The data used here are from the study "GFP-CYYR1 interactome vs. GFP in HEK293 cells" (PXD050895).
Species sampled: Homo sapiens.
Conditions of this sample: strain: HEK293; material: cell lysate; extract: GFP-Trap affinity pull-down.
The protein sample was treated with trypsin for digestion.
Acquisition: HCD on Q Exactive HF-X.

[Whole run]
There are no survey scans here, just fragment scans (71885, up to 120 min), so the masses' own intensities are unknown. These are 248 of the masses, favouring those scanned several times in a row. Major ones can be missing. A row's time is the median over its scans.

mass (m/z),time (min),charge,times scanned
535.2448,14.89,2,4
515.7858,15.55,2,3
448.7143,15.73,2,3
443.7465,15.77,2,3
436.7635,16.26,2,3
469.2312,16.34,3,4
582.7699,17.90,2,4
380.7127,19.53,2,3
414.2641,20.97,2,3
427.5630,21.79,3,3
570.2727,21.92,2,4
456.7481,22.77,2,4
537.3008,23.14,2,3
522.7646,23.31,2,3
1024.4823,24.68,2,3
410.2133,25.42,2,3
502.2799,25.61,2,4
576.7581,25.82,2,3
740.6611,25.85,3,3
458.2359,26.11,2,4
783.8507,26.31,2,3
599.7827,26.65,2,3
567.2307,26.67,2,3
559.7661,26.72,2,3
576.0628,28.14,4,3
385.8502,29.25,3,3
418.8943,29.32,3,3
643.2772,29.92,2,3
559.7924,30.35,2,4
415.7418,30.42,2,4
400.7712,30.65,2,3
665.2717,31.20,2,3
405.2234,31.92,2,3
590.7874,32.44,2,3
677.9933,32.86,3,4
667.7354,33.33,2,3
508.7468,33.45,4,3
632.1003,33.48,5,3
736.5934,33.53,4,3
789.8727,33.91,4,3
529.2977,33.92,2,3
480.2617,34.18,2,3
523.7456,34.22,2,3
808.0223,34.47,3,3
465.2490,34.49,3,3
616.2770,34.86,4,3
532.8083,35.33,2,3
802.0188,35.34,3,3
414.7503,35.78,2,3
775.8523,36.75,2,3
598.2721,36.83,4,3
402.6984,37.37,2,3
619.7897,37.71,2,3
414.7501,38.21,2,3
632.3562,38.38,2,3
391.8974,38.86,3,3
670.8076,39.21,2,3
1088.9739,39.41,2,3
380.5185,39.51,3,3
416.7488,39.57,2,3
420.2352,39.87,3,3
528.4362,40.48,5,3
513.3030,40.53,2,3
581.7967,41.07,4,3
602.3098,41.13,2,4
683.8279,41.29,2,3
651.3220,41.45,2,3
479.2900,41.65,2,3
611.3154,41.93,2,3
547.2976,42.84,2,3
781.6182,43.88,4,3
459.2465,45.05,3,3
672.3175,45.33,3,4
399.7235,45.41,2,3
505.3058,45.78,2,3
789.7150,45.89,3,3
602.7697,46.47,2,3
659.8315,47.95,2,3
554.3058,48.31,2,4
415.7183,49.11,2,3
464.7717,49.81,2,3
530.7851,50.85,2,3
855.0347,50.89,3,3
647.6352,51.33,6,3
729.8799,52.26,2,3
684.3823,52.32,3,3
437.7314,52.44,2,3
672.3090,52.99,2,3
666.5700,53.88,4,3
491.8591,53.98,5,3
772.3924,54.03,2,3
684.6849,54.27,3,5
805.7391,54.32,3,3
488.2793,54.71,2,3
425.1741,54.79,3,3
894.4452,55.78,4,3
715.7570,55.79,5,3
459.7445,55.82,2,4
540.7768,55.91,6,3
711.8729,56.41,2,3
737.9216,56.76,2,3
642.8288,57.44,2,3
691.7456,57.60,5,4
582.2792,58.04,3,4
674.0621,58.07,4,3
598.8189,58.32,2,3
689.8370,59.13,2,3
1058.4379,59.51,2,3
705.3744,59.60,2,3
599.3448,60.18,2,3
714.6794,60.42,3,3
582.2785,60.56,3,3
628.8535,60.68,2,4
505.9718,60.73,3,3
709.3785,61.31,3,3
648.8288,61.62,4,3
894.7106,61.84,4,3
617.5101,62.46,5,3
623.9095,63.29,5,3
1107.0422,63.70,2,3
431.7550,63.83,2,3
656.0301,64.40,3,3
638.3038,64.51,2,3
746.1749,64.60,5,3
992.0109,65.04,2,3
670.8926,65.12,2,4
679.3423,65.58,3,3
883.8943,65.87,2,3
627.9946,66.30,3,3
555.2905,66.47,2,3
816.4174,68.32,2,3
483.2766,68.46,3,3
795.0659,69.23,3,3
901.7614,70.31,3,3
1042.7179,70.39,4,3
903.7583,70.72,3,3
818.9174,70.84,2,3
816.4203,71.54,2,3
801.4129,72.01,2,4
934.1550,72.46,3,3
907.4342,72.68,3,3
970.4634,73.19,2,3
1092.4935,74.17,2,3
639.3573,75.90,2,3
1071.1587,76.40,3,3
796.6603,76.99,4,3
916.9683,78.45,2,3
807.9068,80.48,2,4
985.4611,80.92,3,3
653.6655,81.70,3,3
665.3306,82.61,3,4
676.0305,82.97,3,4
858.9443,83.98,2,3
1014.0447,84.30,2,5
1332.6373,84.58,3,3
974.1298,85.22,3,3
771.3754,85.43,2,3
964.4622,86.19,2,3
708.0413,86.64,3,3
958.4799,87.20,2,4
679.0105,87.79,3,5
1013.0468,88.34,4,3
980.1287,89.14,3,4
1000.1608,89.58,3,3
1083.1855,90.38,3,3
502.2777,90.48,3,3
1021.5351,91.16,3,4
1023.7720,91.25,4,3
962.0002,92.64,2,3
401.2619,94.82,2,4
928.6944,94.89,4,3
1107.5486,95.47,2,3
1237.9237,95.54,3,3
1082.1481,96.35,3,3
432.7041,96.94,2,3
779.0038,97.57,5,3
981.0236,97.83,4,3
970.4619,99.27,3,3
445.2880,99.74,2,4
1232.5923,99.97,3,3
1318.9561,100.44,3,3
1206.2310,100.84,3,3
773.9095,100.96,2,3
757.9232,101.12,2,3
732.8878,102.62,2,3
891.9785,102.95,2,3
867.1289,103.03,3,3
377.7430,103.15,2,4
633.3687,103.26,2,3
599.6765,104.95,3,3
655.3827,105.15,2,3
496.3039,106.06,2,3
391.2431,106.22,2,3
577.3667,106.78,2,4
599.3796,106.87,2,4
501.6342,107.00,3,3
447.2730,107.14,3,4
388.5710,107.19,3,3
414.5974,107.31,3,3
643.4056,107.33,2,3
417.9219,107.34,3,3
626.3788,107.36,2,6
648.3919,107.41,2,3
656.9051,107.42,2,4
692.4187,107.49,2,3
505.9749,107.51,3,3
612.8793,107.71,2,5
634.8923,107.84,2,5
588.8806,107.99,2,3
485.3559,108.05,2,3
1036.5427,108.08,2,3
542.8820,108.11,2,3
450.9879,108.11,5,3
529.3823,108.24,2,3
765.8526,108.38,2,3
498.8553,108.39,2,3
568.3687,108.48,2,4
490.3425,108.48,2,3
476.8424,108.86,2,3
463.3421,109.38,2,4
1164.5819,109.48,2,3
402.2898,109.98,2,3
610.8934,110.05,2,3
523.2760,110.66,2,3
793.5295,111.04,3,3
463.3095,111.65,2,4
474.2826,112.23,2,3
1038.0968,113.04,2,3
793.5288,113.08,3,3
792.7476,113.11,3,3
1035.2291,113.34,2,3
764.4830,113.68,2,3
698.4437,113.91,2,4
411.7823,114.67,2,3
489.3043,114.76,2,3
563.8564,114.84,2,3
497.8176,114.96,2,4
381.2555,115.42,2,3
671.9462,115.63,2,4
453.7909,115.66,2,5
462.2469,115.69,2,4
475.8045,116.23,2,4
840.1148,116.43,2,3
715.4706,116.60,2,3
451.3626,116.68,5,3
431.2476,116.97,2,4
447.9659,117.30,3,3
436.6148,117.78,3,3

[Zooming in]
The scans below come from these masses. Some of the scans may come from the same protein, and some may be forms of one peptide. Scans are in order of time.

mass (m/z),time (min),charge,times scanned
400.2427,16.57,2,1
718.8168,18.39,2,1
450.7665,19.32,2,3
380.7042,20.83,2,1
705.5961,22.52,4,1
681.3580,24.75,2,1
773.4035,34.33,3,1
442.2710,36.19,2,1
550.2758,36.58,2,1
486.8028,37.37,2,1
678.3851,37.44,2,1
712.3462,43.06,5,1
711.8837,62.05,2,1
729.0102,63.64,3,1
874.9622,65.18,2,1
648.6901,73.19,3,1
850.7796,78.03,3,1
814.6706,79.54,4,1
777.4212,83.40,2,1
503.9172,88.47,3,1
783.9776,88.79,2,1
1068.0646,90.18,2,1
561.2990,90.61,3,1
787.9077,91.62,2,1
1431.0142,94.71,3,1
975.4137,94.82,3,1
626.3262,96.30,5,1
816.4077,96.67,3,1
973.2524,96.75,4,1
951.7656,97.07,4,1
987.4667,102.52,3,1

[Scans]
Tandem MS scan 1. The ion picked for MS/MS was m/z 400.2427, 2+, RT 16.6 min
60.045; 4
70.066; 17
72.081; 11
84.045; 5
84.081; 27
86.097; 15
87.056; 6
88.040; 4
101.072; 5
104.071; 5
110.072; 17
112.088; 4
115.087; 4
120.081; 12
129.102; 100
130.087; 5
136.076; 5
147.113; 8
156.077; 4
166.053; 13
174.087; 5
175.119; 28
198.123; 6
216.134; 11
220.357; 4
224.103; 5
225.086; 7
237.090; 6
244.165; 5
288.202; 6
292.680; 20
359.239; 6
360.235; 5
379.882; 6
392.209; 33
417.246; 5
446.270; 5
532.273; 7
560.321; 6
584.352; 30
Annotated peaks:
584.352 → y5+
175.119 → y1+
84.081 → immonium K-NH3
292.680 → y5++
70.066 → immonium P
86.097 → immonium L/I
216.134 → b2+
359.239 → y3+
198.123 → b2-H2O+
101.072 → immonium Q
84.045 → immonium Q-NH3
60.045 → a1+
112.088 → immonium R-NH3
Candidate sequences:
- SKPQLAR (confidence 0.45)
- something else (confidence 0.55)
From: Methyl-CpG-binding domain protein 3 (MBD3, O95983) (or a close relative), if the peptide is right

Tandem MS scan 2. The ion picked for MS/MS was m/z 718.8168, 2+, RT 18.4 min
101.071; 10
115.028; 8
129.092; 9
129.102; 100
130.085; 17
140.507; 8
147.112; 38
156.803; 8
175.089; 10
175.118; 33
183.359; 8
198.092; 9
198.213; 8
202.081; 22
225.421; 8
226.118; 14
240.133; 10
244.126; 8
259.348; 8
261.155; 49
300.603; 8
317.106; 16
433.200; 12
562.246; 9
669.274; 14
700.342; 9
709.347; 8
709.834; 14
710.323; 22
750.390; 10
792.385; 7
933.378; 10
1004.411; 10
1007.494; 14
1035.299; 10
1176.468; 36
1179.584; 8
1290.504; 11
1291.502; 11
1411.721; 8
Annotated peaks:
129.102 → y1-H2O+
261.155 → y2+
147.112 → y1+
1176.468 → b11+
130.085 → y1-NH3+
669.274 → y12++
433.200 → y4+
1291.502 → b12+ M+1
1290.504 → b12+
101.071 → immonium Q
1004.411 → b9+
933.378 → b8+
175.089 → a2+
244.126 → y2-NH3+
Candidate sequences:
- VCQGEREMAGDNK (confidence 0.90)
From: Stress-70 protein, mitochondrial (HSPA9, P38646)

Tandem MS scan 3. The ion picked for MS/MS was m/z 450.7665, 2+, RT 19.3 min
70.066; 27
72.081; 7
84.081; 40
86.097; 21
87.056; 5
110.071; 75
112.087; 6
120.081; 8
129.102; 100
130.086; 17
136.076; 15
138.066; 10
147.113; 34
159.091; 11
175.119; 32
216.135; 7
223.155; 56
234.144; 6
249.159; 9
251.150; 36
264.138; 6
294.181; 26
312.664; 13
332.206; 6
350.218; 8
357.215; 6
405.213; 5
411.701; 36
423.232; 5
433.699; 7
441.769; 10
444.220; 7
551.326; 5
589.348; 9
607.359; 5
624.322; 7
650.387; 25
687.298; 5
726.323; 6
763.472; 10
Annotated peaks:
129.102 → y1-H2O+
110.071 → immonium H
223.155 → a2+
84.081 → immonium K-NH3
251.150 → b2+
147.113 → y1+
294.181 → y2+
650.387 → y5+
86.097 → immonium L/I
130.086 → y1-NH3+
763.472 → y6+
589.348 → b5-H2O+
120.081 → immonium F
350.218 → b3+
72.081 → immonium V
332.206 → b3-H2O+
357.215 → VKE internal
405.213 → y3-H2O+
607.359 → b5+
Candidate sequences:
- HIVKEFK (confidence 0.99)
From: Stress-70 protein, mitochondrial (HSPA9, P38646)

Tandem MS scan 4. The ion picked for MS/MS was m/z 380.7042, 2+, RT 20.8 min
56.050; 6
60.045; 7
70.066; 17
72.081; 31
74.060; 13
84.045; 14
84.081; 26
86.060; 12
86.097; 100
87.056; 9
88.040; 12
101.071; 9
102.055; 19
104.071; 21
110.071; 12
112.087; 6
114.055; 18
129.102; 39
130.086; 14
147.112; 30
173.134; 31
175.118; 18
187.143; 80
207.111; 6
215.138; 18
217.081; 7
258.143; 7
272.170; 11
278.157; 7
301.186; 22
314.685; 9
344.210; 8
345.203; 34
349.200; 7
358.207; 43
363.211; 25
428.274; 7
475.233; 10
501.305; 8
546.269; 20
Annotated peaks:
86.097 → immonium L/I
187.143 → a2+
129.102 → y1-H2O+
147.112 → y1+
84.081 → immonium K-NH3
546.269 → y5+
215.138 → b2+
70.066 → immonium P
84.045 → immonium Q-NH3
130.086 → y1-NH3+
74.060 → a1+
475.233 → y4+
101.071 → immonium Q
258.143 → y2-NH3+
Candidate sequences:
- TIAPCQK (confidence 0.95)
From: Stress-70 protein, mitochondrial (HSPA9, P38646)

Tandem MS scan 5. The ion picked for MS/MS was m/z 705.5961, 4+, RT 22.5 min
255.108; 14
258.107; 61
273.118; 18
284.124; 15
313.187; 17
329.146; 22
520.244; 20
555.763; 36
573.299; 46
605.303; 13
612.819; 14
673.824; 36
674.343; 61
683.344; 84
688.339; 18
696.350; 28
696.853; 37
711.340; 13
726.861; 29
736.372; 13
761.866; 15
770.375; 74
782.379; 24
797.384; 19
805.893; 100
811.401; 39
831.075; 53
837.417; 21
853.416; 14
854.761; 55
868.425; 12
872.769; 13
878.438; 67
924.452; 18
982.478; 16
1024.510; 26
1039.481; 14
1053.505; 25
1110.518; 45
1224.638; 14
Annotated peaks:
805.893 → y16++
683.344 → y6+
770.375 → y15++
878.438 → y27+++
258.107 → b3+
674.343 → y13-H2O++
854.761 → y26+++
831.075 → y25+++
1110.518 → b12+
811.401 → y7+
555.763 → b12++
726.861 → y14++
1053.505 → y10+
782.379 → b8+
329.146 → b4+
520.244 → b11++
797.384 → y16-NH3++
313.187 → PSK internal
982.478 → y9+
284.124 → PGE internal
761.866 → y15-NH3++
1039.481 → b11+
605.303 → b13++
868.425 → y8+
Candidate sequences:
- GEAAAERPGEAAVASSPSKANGQENGHVK (confidence 0.99)
From: Myristoylated alanine-rich C-kinase substrate (MARCKS, P29966)
Probable co-eluting peptide: GQSINVHTPNSQK (2+), giving b3+ 273.118, y5+ 573.299, b7+ 736.372, b8+ 837.417, y9+ 1024.510, y11+ 1224.638

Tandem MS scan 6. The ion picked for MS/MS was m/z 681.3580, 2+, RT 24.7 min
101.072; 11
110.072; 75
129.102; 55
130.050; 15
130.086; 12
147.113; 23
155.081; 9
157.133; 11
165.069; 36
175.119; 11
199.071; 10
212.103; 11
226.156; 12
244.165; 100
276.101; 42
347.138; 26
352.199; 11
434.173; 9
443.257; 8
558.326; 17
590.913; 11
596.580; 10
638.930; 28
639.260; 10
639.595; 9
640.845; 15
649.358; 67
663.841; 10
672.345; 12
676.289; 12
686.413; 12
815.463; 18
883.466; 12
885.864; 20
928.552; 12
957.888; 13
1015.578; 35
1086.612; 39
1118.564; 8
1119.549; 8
Annotated peaks:
244.165 → y2+
649.358 → prec-CH4SO++
129.102 → y1-H2O+
276.101 → b2+
1086.612 → y11+
1015.578 → y10+
347.138 → b3+
147.113 → y1+
815.463 → y8+
558.326 → y6+
928.552 → y9+
226.156 → y2-H2O+
672.345 → prec-H2O++
130.086 → y1-NH3+
686.413 → y7+
676.289 → b6+
212.103 → b2-CH4SO+
101.072 → immonium Q
434.173 → b4+
1118.564 → b11+
Candidate sequences:
- M(+15.99)QASIEKGGSLPK (confidence 0.99)
From: Nucleophosmin (NPM1, P06748)

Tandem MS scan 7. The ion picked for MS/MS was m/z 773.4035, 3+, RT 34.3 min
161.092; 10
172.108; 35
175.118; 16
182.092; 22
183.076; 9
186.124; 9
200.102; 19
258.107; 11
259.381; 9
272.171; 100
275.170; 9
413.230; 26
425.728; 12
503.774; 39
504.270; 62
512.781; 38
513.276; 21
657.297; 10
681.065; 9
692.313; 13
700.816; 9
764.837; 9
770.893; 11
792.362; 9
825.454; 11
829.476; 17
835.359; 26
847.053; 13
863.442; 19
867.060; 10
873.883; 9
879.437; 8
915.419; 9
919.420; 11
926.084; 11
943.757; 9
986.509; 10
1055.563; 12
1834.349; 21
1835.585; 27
Annotated peaks:
863.442 → y16++
829.476 → y7+
1055.563 → y9+
258.107 → b3-H2O+
770.893 → y14++
161.092 → a2+
986.509 → y18++
879.437 → b9+
Candidate sequences:
- TSSAFVGKTPEASPEPKDQTLK (confidence 0.60)
- something else (confidence 0.40)
From: 26S proteasome non-ATPase regulatory subunit 1 (PSMD1, Q99460), if the peptide is right

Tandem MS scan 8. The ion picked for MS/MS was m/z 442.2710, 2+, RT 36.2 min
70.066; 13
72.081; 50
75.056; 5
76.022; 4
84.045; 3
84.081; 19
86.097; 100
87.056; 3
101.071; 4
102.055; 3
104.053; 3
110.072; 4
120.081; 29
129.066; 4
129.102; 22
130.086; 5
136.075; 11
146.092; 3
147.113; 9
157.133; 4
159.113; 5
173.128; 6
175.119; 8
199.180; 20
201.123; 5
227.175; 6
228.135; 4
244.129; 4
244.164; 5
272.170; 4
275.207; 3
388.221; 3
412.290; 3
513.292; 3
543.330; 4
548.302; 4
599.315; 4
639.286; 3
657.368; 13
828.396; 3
Annotated peaks:
86.097 → immonium L/I
72.081 → immonium V
199.180 → a2+
70.066 → immonium P
657.368 → y6+
175.119 → y1+
227.175 → b2+
272.170 → y2+
543.330 → y5+
228.135 → LN internal
87.056 → immonium N
Candidate sequences:
- LLNTAVPR (confidence 0.65)
- something else (confidence 0.35)
From: Phosphatidylinositol-3,5-bisphosphate 3-phosphatase MTMR4 (MTMR4, Q9NYA4), if the peptide is right

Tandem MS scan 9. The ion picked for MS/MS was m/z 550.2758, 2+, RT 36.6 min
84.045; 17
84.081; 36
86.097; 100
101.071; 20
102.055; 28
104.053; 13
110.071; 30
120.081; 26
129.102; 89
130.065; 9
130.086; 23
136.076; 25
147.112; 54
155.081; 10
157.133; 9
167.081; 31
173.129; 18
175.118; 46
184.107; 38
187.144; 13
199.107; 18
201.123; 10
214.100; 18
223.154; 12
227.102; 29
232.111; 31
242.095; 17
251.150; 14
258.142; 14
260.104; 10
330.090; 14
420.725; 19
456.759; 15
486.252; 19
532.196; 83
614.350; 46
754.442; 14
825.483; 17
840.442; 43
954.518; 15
Annotated peaks:
86.097 → immonium L/I
129.102 → y1-H2O+
147.112 → y1+
614.350 → y5+
840.442 → y7+
84.081 → immonium K-NH3
232.111 → a2+
102.055 → immonium E
130.086 → y1-NH3+
101.071 → a1+
420.725 → y7++
84.045 → immonium E-H2O
242.095 → b2-H2O+
104.053 → immonium M
260.104 → b2+
Candidate sequences:
- QMPEPEQLK (confidence 0.99)
From: Protein diaphanous homolog 1 (DIAPH1, O60610)

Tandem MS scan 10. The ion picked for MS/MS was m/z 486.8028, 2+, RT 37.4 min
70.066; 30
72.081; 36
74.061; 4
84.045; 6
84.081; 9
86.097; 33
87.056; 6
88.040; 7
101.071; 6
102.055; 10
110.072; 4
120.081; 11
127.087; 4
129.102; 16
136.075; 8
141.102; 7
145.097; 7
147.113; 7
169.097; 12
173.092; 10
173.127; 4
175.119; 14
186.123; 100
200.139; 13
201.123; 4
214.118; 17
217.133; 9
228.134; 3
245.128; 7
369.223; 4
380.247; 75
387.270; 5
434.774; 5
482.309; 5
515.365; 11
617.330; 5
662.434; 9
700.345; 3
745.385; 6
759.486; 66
Annotated peaks:
186.123 → a2+
380.247 → y6++
759.486 → y6+
72.081 → immonium V
86.097 → immonium L/I
70.066 → immonium P
214.118 → b2+
175.119 → y1+
515.365 → y4+
120.081 → immonium F
84.081 → immonium K-NH3
217.133 → PF-CO internal
662.434 → y5+
245.128 → PF internal
87.056 → a1+
387.270 → y3+
Candidate sequences:
- NVPFKIVR (confidence 0.99)
From: Stress-70 protein, mitochondrial (HSPA9, P38646)

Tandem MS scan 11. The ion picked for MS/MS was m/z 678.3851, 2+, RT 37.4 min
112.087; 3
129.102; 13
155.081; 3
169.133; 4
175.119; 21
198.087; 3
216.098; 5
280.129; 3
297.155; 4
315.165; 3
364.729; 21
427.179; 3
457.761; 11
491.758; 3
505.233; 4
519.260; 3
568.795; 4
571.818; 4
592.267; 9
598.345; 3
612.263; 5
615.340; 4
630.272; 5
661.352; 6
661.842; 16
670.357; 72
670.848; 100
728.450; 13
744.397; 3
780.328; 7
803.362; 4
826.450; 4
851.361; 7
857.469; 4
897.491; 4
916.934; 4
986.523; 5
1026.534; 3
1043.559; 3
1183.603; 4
Annotated peaks:
175.119 → y1+
986.523 → y9+
857.469 → y8+
744.397 → y7+
112.087 → immonium R-NH3
Candidate sequences:
- AGLKELQAVSPSR (confidence 0.90)
From: Asparagine synthetase domain-containing protein 1 (ASNSD1, Q9NWL6)
Probable co-eluting peptide: QSVEADINGLRR (2+), giving b2+ 216.098, b3+ 315.165, b6+ 630.272, y6+ 728.450, y9+ 1043.559, b11+ 1183.603

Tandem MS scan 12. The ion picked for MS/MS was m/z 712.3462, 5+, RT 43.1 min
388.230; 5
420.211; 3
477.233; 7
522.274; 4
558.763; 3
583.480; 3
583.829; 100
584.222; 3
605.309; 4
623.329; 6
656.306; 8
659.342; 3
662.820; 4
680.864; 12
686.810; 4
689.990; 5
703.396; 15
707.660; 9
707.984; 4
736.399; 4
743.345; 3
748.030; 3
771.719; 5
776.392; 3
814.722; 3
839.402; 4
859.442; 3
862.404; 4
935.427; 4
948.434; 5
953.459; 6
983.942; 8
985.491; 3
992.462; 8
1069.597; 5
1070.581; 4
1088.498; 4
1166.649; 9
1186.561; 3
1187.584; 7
Annotated peaks:
477.233 → b8++
953.459 → b8+
623.329 → b5+
771.719 → y21+++
522.274 → b4+
839.402 → b7+
736.399 → b6+
605.309 → b5-H2O+
558.763 → b9++
985.491 → y17++
1186.561 → prec+++
814.722 → y22+++
420.211 → b7++
748.030 → y20+++
Candidate sequences:
- RHEVTICNYEASANPADHRVHQVTPQTHFIS (confidence 0.90)
From: PITH domain-containing protein 1 (PITHD1, Q9GZP4)
Probable co-eluting peptide: EKPPITVVGDVGGR (2+), giving y4+ 388.230, y7+ 659.342, y11+ 1069.597, y12+ 1166.649

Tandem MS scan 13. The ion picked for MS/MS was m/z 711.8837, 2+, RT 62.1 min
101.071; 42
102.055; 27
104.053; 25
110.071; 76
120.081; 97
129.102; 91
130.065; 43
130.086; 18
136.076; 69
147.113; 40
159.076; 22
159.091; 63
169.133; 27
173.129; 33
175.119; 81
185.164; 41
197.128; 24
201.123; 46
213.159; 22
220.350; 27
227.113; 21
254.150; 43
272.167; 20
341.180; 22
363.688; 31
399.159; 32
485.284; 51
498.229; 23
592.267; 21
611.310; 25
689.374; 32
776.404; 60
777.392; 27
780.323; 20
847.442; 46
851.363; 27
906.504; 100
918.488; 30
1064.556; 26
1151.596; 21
Annotated peaks:
906.504 → y9+
110.071 → immonium H
254.150 → b3-H2O+
399.159 → y4+
1064.556 → y11+
611.310 → y6+
498.229 → y5+
341.180 → b4-H2O+
159.076 → b2+
227.113 → y2+
1151.596 → y12+
Candidate sequences:
- ASLSSAPVVLVGDHA (confidence 0.99)
From: MAP kinase-interacting serine/threonine-protein kinase 2 (MKNK2, Q9HBH9)

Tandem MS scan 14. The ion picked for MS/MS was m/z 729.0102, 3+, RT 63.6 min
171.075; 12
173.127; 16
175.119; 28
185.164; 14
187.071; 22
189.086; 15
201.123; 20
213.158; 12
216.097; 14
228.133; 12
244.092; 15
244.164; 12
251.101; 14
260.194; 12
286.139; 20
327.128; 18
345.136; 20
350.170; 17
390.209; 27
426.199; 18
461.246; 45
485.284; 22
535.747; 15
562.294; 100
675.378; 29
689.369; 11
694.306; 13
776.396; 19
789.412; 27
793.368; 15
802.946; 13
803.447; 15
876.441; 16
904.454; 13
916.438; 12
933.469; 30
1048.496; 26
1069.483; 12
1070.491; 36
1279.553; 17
Annotated peaks:
562.294 → y5+
461.246 → y4+
933.469 → y9+
675.378 → y6+
175.119 → y1+
789.412 → y7+
390.209 → y3+
1048.496 → y10+
201.123 → TV internal
345.136 → b4+
327.128 → b4-H2O+
426.199 → b5-H2O+
350.170 → VSY internal
1279.553 → y12+
173.127 → TV-CO internal
876.441 → y8+
793.368 → b8+
244.092 → b3+
216.097 → a3+
185.164 → VI-CO internal
251.101 → SY internal
694.306 → b7+
916.438 → y9-NH3+
213.158 → VI internal
228.133 → NL internal
Candidate sequences:
- AGDTVSYVICQDGSNLTASQR (confidence 0.99)
From: DNA polymerase alpha catalytic subunit (POLA1, P09884)

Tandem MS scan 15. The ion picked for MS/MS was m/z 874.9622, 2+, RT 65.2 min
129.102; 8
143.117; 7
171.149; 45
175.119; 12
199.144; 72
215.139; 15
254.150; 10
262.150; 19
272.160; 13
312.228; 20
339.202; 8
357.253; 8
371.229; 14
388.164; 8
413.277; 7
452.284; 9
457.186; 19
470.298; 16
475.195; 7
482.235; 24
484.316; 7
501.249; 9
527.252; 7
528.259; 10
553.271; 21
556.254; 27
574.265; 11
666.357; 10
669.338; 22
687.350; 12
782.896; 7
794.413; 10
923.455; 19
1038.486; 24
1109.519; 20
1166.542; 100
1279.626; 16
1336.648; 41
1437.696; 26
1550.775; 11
Annotated peaks:
1166.542 → y11+
199.144 → b2+
171.149 → a2+
1336.648 → y13+
1437.696 → y14+
1038.486 → y9+
482.235 → y4+
553.271 → y5+
1109.519 → y10+
312.228 → b3+
262.150 → y2+
923.455 → y8+
470.298 → b5+
1279.626 → y12+
215.139 → LT internal
371.229 → VLTG internal
272.160 → LTG internal
175.119 → y1+
1550.775 → y15+
794.413 → y7+
666.357 → y6+
254.150 → LTG-H2O internal
452.284 → b5-H2O+
413.277 → b4+
Candidate sequences:
- VVLTGIGADEQLAGYSR (confidence 0.99)
From: Asparagine synthetase domain-containing protein 1 (ASNSD1, Q9NWL6)

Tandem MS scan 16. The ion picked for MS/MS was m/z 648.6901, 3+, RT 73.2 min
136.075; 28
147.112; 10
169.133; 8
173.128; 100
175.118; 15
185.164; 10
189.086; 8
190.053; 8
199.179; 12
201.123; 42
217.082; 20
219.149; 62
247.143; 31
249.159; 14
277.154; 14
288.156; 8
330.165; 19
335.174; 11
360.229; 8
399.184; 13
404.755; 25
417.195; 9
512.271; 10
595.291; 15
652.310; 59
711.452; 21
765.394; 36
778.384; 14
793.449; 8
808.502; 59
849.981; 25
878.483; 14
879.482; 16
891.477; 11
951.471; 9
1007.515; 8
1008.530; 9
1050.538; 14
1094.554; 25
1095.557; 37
Annotated peaks:
136.075 → immonium Y
175.118 → y1+
Candidate sequences:
- SYHLSELVQQILKTER (confidence 0.60)
- something else (confidence 0.40)
From: DNA polymerase alpha catalytic subunit (POLA1, P09884), if the peptide is right

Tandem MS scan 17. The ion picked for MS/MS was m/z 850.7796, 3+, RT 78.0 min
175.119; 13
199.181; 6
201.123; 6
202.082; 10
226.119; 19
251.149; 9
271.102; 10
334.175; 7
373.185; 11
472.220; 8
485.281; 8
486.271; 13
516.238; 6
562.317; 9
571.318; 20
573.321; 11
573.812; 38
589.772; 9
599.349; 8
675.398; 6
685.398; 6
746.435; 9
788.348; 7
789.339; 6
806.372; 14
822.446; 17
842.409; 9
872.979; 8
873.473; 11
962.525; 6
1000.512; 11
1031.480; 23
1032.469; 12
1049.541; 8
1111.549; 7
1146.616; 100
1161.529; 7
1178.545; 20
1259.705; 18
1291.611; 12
Annotated peaks:
1146.616 → y11+
573.812 → y11++
1031.480 → b10+
1178.545 → b11+
226.119 → PQ internal
1259.705 → y12+
806.372 → b8+
486.271 → PQFI internal
1291.611 → b12+
373.185 → PQF internal
746.435 → y7+
562.317 → y5+
872.979 → y16++
599.349 → PQFII internal
472.220 → PSCIA internal
1161.529 → b11-NH3+
334.175 → b3+
788.348 → b8-H2O+
789.339 → b8-NH3+
201.123 → y2-NH3+
675.398 → y6+
962.525 → y9+
Candidate sequences:
- LGYAGNTEPQFIIPSCIAIKESAK (confidence 0.90)
From: Actin-related protein 3 (ACTR3, P61158)

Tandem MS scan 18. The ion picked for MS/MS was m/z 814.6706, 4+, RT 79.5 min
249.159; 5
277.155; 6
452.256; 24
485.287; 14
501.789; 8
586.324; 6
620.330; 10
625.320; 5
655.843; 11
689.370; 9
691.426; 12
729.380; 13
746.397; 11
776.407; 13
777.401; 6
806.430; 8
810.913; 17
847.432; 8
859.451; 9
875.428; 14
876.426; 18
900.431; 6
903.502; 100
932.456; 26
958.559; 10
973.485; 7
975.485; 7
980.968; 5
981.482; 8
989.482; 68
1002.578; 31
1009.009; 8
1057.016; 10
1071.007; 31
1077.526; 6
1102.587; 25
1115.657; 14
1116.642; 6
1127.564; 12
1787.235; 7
Annotated peaks:
903.502 → y7+
989.482 → b16++
1002.578 → y8+
1071.007 → b17++
932.456 → b15++
1102.587 → b9+
452.256 → y7++
876.426 → b7+
810.913 → b13++
875.428 → b14++
1115.657 → y9+
729.380 → b12++
1127.564 → b18++
691.426 → y5+
655.843 → b11++
620.330 → b10++
501.789 → y8++
1009.009 → y16++
973.485 → y15++
1077.526 → y17++
277.155 → YI internal
249.159 → YI-CO internal
980.968 → b16-NH3++
Candidate sequences:
- SERNEFLLLHAFYENNYIVPDKQIFR (confidence 0.99)
From: DNA polymerase alpha catalytic subunit (POLA1, P09884)

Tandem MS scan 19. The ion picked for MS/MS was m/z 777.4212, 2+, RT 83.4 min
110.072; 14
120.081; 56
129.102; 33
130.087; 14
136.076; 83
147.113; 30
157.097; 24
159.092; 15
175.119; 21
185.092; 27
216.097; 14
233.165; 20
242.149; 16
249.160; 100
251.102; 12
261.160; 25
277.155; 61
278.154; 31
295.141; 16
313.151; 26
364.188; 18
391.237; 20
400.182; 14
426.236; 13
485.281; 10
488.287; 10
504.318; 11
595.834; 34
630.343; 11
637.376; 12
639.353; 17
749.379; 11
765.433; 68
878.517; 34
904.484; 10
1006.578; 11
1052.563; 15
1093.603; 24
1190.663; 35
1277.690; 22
Annotated peaks:
249.160 → a2+
136.076 → immonium Y
765.433 → y7+
277.155 → b2+
120.081 → immonium F
1190.663 → y11+
595.834 → y11++
878.517 → y8+
129.102 → y1-H2O+
278.154 → y2+
147.113 → y1+
185.092 → SP internal
313.151 → PSQ internal
157.097 → SP-CO internal
1093.603 → y10+
1277.690 → y12+
391.237 → y3+
364.188 → b3+
639.353 → y12++
295.141 → PSQ-H2O internal
242.149 → QI internal
130.087 → y1-NH3+
216.097 → SQ internal
400.182 → SPSQ internal
426.236 → PSQI internal
251.102 → YS internal
637.376 → y5+
630.343 → y12-H2O++
1006.578 → y9+
Candidate sequences:
- LYSPSQIGAFVLMK (confidence 0.99)
From: Stress-70 protein, mitochondrial (HSPA9, P38646)

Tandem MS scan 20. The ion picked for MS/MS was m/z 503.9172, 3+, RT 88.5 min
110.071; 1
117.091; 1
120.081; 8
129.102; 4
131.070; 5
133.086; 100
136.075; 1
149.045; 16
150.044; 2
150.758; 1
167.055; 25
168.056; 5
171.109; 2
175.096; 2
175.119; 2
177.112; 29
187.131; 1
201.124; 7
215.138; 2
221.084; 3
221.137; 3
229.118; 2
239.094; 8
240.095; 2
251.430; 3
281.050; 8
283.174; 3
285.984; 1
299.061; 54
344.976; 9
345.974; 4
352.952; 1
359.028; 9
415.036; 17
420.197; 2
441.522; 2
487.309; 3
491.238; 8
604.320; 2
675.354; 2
Annotated peaks:
491.238 → y4+
120.081 → immonium F
201.124 → a2+
675.354 → y6+
175.119 → y1+
229.118 → b2+
420.197 → y3+
604.320 → y5+
Candidate sequences:
- DLTSFAAEAIAMNR (confidence 0.90)
From: MAP kinase-interacting serine/threonine-protein kinase 2 (MKNK2, Q9HBH9)

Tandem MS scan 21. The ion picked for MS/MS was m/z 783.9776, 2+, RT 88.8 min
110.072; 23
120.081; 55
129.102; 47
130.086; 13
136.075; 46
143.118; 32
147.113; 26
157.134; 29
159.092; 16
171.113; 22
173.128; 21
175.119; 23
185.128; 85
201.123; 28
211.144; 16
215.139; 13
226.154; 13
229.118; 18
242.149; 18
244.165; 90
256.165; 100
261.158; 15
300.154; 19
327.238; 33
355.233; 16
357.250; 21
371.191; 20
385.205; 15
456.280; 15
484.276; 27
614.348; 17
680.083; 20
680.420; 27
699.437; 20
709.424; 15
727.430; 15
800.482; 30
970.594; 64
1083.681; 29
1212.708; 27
Annotated peaks:
256.165 → b3+
244.165 → y2+
185.128 → b2+
970.594 → y10+
129.102 → y1-H2O+
327.238 → a4+
143.118 → AV-CO internal
800.482 → y8+
1083.681 → y11+
157.134 → a2+
201.123 → VE-CO internal
1212.708 → y12+
484.276 → b5+
147.113 → y1+
171.113 → AV internal
357.250 → y3+
699.437 → y7+
371.191 → AAVE internal
300.154 → AVE internal
242.149 → AAV internal
229.118 → VE internal
355.233 → b4+
211.144 → LP internal
727.430 → y15++
456.280 → a5+
226.154 → y2-H2O+
215.139 → LT internal
130.086 → y1-NH3+
Candidate sequences:
- LAAVELGLTASALLPK (confidence 0.99)
From: Asparagine synthetase domain-containing protein 1 (ASNSD1, Q9NWL6)

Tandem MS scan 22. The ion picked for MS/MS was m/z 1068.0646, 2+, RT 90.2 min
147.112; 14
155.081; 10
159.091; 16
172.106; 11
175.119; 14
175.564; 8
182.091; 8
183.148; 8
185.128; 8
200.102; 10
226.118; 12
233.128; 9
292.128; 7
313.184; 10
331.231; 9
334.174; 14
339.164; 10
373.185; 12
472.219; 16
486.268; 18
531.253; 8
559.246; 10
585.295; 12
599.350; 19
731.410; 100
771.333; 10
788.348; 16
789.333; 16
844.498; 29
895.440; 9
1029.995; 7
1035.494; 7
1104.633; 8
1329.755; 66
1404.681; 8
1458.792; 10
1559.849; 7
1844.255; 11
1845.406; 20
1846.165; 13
Relative to scan 17, this peptide measures about 415.20 Da lighter. Shared peaks include scan 17's b3+. Moved by the same mass: scan 17's y5+ to 147.112 (y1+ here), y7+ to 331.231 (y3+ here), y11+ to 731.410 (y7+ here), y12+ to 844.498 (y8+ here).
Annotated peaks:
731.410 → y7+
1329.755 → y12+
844.498 → y8+
599.350 → PQFII internal
486.268 → PQFI internal
472.219 → PSCIA internal
789.333 → b8-NH3+
788.348 → b8-H2O+
147.112 → y1+
334.174 → b3+
226.118 → PQ internal
373.185 → PQF internal
559.246 → b6-NH3+
1458.792 → y13+
331.231 → y3+
185.128 → IA internal
1104.633 → y10+
1559.849 → y14+
292.128 → GYA internal
Candidate sequences:
- LGYAGNTEPQFIIPSCIAIK (confidence 0.90)
From: Actin-related protein 3 (ACTR3, P61158)

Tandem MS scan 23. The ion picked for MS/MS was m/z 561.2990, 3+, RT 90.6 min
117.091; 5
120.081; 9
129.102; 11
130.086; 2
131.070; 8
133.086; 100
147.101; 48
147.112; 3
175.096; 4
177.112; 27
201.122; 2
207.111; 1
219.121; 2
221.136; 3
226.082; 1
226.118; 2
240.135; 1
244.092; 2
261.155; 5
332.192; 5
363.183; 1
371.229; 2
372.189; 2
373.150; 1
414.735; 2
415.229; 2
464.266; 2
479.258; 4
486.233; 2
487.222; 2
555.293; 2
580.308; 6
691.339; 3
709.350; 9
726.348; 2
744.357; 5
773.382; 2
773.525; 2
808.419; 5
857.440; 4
Annotated peaks:
129.102 → y1-H2O+
709.350 → y6+
120.081 → immonium F
580.308 → y5+
332.192 → y3+
261.155 → y2+
744.357 → b6-NH3+
808.419 → y7+
857.440 → b7-NH3+
479.258 → y4+
691.339 → y6-H2O+
147.112 → y1+
372.189 → b6-H2O++
487.222 → b4-NH3+
555.293 → prec-H2O+++
486.233 → b4-H2O+
371.229 → LKE internal
244.092 → b2+
130.086 → y1-NH3+
240.135 → y4++
226.082 → b2-H2O+
373.150 → b3-H2O+
Candidate sequences:
- QDFLKEIVETFANK (confidence 0.99)
From: E3 SUMO-protein ligase RanBP2 (RANBP2, P49792)

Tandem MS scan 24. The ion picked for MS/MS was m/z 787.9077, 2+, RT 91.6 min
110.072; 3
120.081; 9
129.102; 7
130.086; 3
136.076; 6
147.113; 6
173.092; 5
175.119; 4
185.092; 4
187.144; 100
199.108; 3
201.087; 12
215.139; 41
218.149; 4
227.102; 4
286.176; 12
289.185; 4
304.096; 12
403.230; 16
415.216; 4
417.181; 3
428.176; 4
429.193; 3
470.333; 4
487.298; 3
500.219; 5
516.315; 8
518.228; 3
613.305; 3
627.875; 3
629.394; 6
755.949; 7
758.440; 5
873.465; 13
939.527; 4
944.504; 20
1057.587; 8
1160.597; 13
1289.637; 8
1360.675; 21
Annotated peaks:
187.144 → a2+
215.139 → b2+
1360.675 → y13+
944.504 → y9+
403.230 → y4+
873.465 → y8+
1160.597 → y11+
286.176 → b3+
201.087 → AE internal
304.096 → AEC internal
1289.637 → y12+
1057.587 → y10+
516.315 → y5+
129.102 → y1-H2O+
147.113 → y1+
629.394 → y6+
173.092 → AE-CO internal
758.440 → y7+
500.219 → b5-H2O+
289.185 → y3+
218.149 → y2+
415.216 → b4+
417.181 → IAEC internal
518.228 → b5+
130.086 → y1-NH3+
613.305 → b6-H2O+
Candidate sequences:
- TIAECLADELINAAK (confidence 0.99)
From: Small ribosomal subunit protein uS7 (RPS5, P46782)

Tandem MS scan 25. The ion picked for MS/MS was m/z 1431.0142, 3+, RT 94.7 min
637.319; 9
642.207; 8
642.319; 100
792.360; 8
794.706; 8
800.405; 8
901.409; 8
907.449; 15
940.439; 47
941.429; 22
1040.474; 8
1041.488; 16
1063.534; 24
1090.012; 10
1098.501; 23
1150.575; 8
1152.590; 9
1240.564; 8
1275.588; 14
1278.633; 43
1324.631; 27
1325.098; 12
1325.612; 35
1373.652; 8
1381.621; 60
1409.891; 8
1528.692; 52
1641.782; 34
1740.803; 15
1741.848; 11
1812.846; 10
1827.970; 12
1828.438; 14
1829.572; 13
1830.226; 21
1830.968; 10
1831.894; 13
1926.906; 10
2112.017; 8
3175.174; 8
Annotated peaks:
642.319 → b5+
1381.621 → y13+
1528.692 → y14+
940.439 → y8+
1278.633 → b13+
1325.612 → b25++
1641.782 → y15+
1324.631 → y12+
1063.534 → b10+
1098.501 → y10+
1041.488 → y9+
1740.803 → y16+
907.449 → b8+
1926.906 → y18+
1090.012 → b21++
901.409 → b18-H2O++
1150.575 → b11+
1373.652 → b26-NH3++
1240.564 → b23++
1040.474 → b20++
Candidate sequences:
- RLQEDPPAGVSGAPSENNIM(+15.99)VWN(+0.98)AVIFGPEGTPFEDGTFK (confidence 0.80)
- something else (confidence 0.20)
From: Ubiquitin-conjugating enzyme E2 A (UBE2A, P49459), if the peptide is right

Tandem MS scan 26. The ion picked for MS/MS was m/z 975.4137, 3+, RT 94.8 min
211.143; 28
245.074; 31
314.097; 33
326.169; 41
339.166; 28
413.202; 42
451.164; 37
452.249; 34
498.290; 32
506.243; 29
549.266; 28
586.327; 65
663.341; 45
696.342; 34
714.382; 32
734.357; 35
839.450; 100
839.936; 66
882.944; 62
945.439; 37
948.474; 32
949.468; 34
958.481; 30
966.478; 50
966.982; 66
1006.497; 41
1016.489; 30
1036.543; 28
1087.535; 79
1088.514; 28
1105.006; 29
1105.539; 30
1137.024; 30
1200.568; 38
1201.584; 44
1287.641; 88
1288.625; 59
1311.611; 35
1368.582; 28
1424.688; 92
Annotated peaks:
839.450 → y14++
882.944 → y15++
696.342 → y6+
948.474 → y16++
1137.024 → y19++
549.266 → y5+
Candidate sequences:
- (+42.01)-MEDSM(+15.99)DM(+15.99)DMSPLRPQNYLFGCELK (confidence 0.60)
- (+42.01)-M(+15.99)EDSMDM(+15.99)DMSPLRPQNYLFGCELK (confidence 0.20)
- something else (confidence 0.20)
Positional isomers that this scan does not fully resolve.
From: Nucleophosmin (NPM1, P06748), if the peptide is right

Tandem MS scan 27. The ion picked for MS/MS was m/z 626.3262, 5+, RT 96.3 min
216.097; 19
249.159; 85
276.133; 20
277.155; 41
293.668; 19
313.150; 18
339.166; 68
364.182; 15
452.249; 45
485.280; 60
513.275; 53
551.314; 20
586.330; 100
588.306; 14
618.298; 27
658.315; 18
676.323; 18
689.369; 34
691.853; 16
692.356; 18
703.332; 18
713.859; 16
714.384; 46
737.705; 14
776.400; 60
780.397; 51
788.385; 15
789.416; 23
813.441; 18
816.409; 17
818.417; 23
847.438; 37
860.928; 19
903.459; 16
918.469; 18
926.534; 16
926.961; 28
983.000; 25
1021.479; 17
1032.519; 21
Annotated peaks:
249.159 → a2+
513.275 → y5+
780.397 → b21+++
277.155 → b2+
983.000 → y17++
789.416 → b7+
1032.519 → y9+
276.133 → GAF internal
860.928 → y15++
676.323 → b6+
658.315 → b6-H2O+
313.150 → PSQ internal
903.459 → y8+
788.385 → y14-NH3++
364.182 → b3+
737.705 → y19+++
Candidate sequences:
- LYSPSQIGAFVLMKMKETAENYLGHTAK (confidence 0.90)
From: Stress-70 protein, mitochondrial (HSPA9, P38646)

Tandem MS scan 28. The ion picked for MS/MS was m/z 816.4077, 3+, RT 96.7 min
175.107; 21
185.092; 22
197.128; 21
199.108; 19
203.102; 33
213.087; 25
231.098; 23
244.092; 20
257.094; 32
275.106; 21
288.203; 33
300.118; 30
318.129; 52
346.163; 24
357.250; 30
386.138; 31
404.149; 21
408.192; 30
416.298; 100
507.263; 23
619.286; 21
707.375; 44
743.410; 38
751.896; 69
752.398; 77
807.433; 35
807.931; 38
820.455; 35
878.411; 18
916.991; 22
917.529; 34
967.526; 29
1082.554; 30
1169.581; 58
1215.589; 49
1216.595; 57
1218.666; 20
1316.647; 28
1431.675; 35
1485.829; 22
Annotated peaks:
743.410 → y14++
917.529 → y8+
257.094 → b2-H2O+
386.138 → b3-H2O+
1485.829 → y14+
404.149 → b3+
275.106 → b2+
1218.666 → y11+
Candidate sequences:
- (+42.01)-MTEWETAAPAVAETPDIKLFGK (confidence 0.60)
- something else (confidence 0.40)
From: Small ribosomal subunit protein uS7 (RPS5, P46782), if the peptide is right
Probable co-eluting peptide: TTDFSDFLSIVGCTK (2+), giving b2+ 203.102, b3+ 318.129, y4+ 408.192, y7+ 707.375, y8+ 820.455, y9+ 967.526, y10+ 1082.554, y11+ 1169.581, y12+ 1316.647, y13+ 1431.675

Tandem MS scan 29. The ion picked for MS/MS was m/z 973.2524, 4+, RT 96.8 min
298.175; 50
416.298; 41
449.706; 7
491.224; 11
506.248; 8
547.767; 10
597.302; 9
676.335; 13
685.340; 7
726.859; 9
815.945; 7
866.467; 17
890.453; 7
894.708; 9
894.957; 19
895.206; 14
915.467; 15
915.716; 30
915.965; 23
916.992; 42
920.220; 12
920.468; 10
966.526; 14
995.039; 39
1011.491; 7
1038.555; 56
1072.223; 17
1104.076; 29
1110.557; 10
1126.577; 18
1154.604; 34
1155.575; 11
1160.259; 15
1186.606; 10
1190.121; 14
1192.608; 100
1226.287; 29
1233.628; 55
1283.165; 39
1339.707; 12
Annotated peaks: -
Candidate sequences: not identified

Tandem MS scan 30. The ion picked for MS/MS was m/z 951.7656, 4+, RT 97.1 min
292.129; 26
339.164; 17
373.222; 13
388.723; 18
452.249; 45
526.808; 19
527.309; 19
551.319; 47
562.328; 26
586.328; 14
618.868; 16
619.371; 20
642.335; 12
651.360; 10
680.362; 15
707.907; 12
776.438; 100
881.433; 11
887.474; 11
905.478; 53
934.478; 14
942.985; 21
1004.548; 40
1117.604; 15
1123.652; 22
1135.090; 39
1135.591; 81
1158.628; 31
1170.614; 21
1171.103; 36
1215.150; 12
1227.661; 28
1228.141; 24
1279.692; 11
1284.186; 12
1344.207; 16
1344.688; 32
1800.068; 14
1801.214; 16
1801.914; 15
Annotated peaks:
776.438 → y8+
905.478 → y9+
1004.548 → y10+
1158.628 → b21++
292.129 → b2+
1170.614 → b11-H2O+
388.723 → y8++
1344.207 → b24++
1801.914 → y17-H2O+
373.222 → y11+++
707.907 → b13++
1215.150 → b22++
887.474 → y9-H2O+
1279.692 → b23++
651.360 → b12++
Candidate sequences:
- YQPFKPLSIGGIIILKDTSEDIEELVEPVAAHGPK (confidence 0.90)
From: 26S proteasome non-ATPase regulatory subunit 1 (PSMD1, Q99460)

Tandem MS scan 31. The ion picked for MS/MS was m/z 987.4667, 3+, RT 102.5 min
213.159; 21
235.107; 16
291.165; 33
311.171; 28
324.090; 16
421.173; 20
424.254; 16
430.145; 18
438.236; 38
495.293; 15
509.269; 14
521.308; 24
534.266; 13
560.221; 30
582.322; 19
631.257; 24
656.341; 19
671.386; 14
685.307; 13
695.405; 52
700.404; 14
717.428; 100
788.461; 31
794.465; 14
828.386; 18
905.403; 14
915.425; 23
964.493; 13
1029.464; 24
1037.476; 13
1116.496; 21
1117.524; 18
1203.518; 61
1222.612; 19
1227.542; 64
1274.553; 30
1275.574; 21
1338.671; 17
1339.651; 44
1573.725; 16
Annotated peaks:
1203.518 → y12+
438.236 → y4+
291.165 → y3+
1274.553 → y13+
1029.464 → y10+
915.425 → y9+
213.159 → b2+
1116.496 → y11+
421.173 → SFAD internal
1222.612 → b13-H2O+
656.341 → y6+
828.386 → y8+
1573.725 → b16+
509.269 → y5+
Candidate sequences:
- IVSFGFGSSTGLSFADLASSNSGDFAFGSK (confidence 0.90)
From: E3 SUMO-protein ligase RanBP2 (RANBP2, P49792)

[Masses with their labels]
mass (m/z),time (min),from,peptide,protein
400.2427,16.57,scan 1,SKPQLAR (only a guess),"MBD3 (or a close relative), if the peptide is right"
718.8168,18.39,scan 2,VCQGEREMAGDNK,HSPA9
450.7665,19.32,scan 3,HIVKEFK,HSPA9
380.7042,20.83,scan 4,TIAPCQK,HSPA9
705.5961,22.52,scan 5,GEAAAERPGEAAVASSPSKANGQENGHVK,MARCKS
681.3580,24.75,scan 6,M(+15.99)QASIEKGGSLPK,NPM1
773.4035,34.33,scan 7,TSSAFVGKTPEASPEPKDQTLK (uncertain),"PSMD1, if the peptide is right"
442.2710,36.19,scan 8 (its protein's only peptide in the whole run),LLNTAVPR (uncertain),"MTMR4, if the peptide is right (rests on one peptide)"
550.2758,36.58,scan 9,QMPEPEQLK,DIAPH1
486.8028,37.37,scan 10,NVPFKIVR,HSPA9
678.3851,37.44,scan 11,AGLKELQAVSPSR,ASNSD1
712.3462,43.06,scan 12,RHEVTICNYEASANPADHRVHQVTPQTHFIS,PITHD1
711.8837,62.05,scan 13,ASLSSAPVVLVGDHA,MKNK2
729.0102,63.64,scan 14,AGDTVSYVICQDGSNLTASQR,POLA1
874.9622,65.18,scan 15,VVLTGIGADEQLAGYSR,ASNSD1
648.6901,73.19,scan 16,SYHLSELVQQILKTER (uncertain),"POLA1, if the peptide is right"
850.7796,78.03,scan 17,LGYAGNTEPQFIIPSCIAIKESAK,ACTR3
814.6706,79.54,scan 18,SERNEFLLLHAFYENNYIVPDKQIFR,POLA1
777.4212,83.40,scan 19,LYSPSQIGAFVLMK,HSPA9
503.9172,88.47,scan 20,DLTSFAAEAIAMNR,MKNK2
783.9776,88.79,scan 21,LAAVELGLTASALLPK,ASNSD1
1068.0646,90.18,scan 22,LGYAGNTEPQFIIPSCIAIK,ACTR3
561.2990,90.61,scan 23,QDFLKEIVETFANK,RANBP2
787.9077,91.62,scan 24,TIAECLADELINAAK,RPS5
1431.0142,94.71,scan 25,RLQEDPPAGVSGAPSENNIM(+15.99)VWN(+0.98)AVIFGPEGTPFEDGTFK (uncertain),"UBE2A, if the peptide is right"
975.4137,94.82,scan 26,(+42.01)-MEDSM(+15.99)DM(+15.99)DMSPLRPQNYLFGCELK (uncertain),"NPM1, if the peptide is right"
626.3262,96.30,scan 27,LYSPSQIGAFVLMKMKETAENYLGHTAK,HSPA9
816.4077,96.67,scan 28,(+42.01)-MTEWETAAPAVAETPDIKLFGK (uncertain),"RPS5, if the peptide is right"
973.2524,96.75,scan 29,not assigned,-
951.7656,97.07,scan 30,YQPFKPLSIGGIIILKDTSEDIEELVEPVAAHGPK,PSMD1
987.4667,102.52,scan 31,IVSFGFGSSTGLSFADLASSNSGDFAFGSK,RANBP2

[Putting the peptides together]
- Scans 2, 3, 4, 10, 19 and 27: 6 peptides of Stress-70 protein, mitochondrial (HSPA9, P38646). These scans cover residues 139-146, 160-187, 285-291, 362-368 and 486-498 of its 679 residues.
- Scans 11, 15 and 21: 3 peptides of Asparagine synthetase domain-containing protein 1 (ASNSD1, Q9NWL6). These scans cover residues 411-423, 489-505 and 586-601 of its 643 residues.
- Scans 13 and 20: 2 peptides of MAP kinase-interacting serine/threonine-protein kinase 2 (MKNK2, Q9HBH9). These scans cover residues 391-404 and 451-465 of its 465 residues.
- Scans 14 and 18: 2 peptides of DNA polymerase alpha catalytic subunit (POLA1, P09884). These scans cover residues 785-810 and 1171-1191 of its 1462 residues. Scan 16 may belong here too.
- Scans 17 and 22: 2 peptides of Actin-related protein 3 (ACTR3, P61158). These scans cover residues 19-42 of its 418 residues.
- Scans 23 and 31: 2 peptides of E3 SUMO-protein ligase RanBP2 (RANBP2, P49792). These scans cover residues 366-379 and 2837-2866 of its 3224 residues.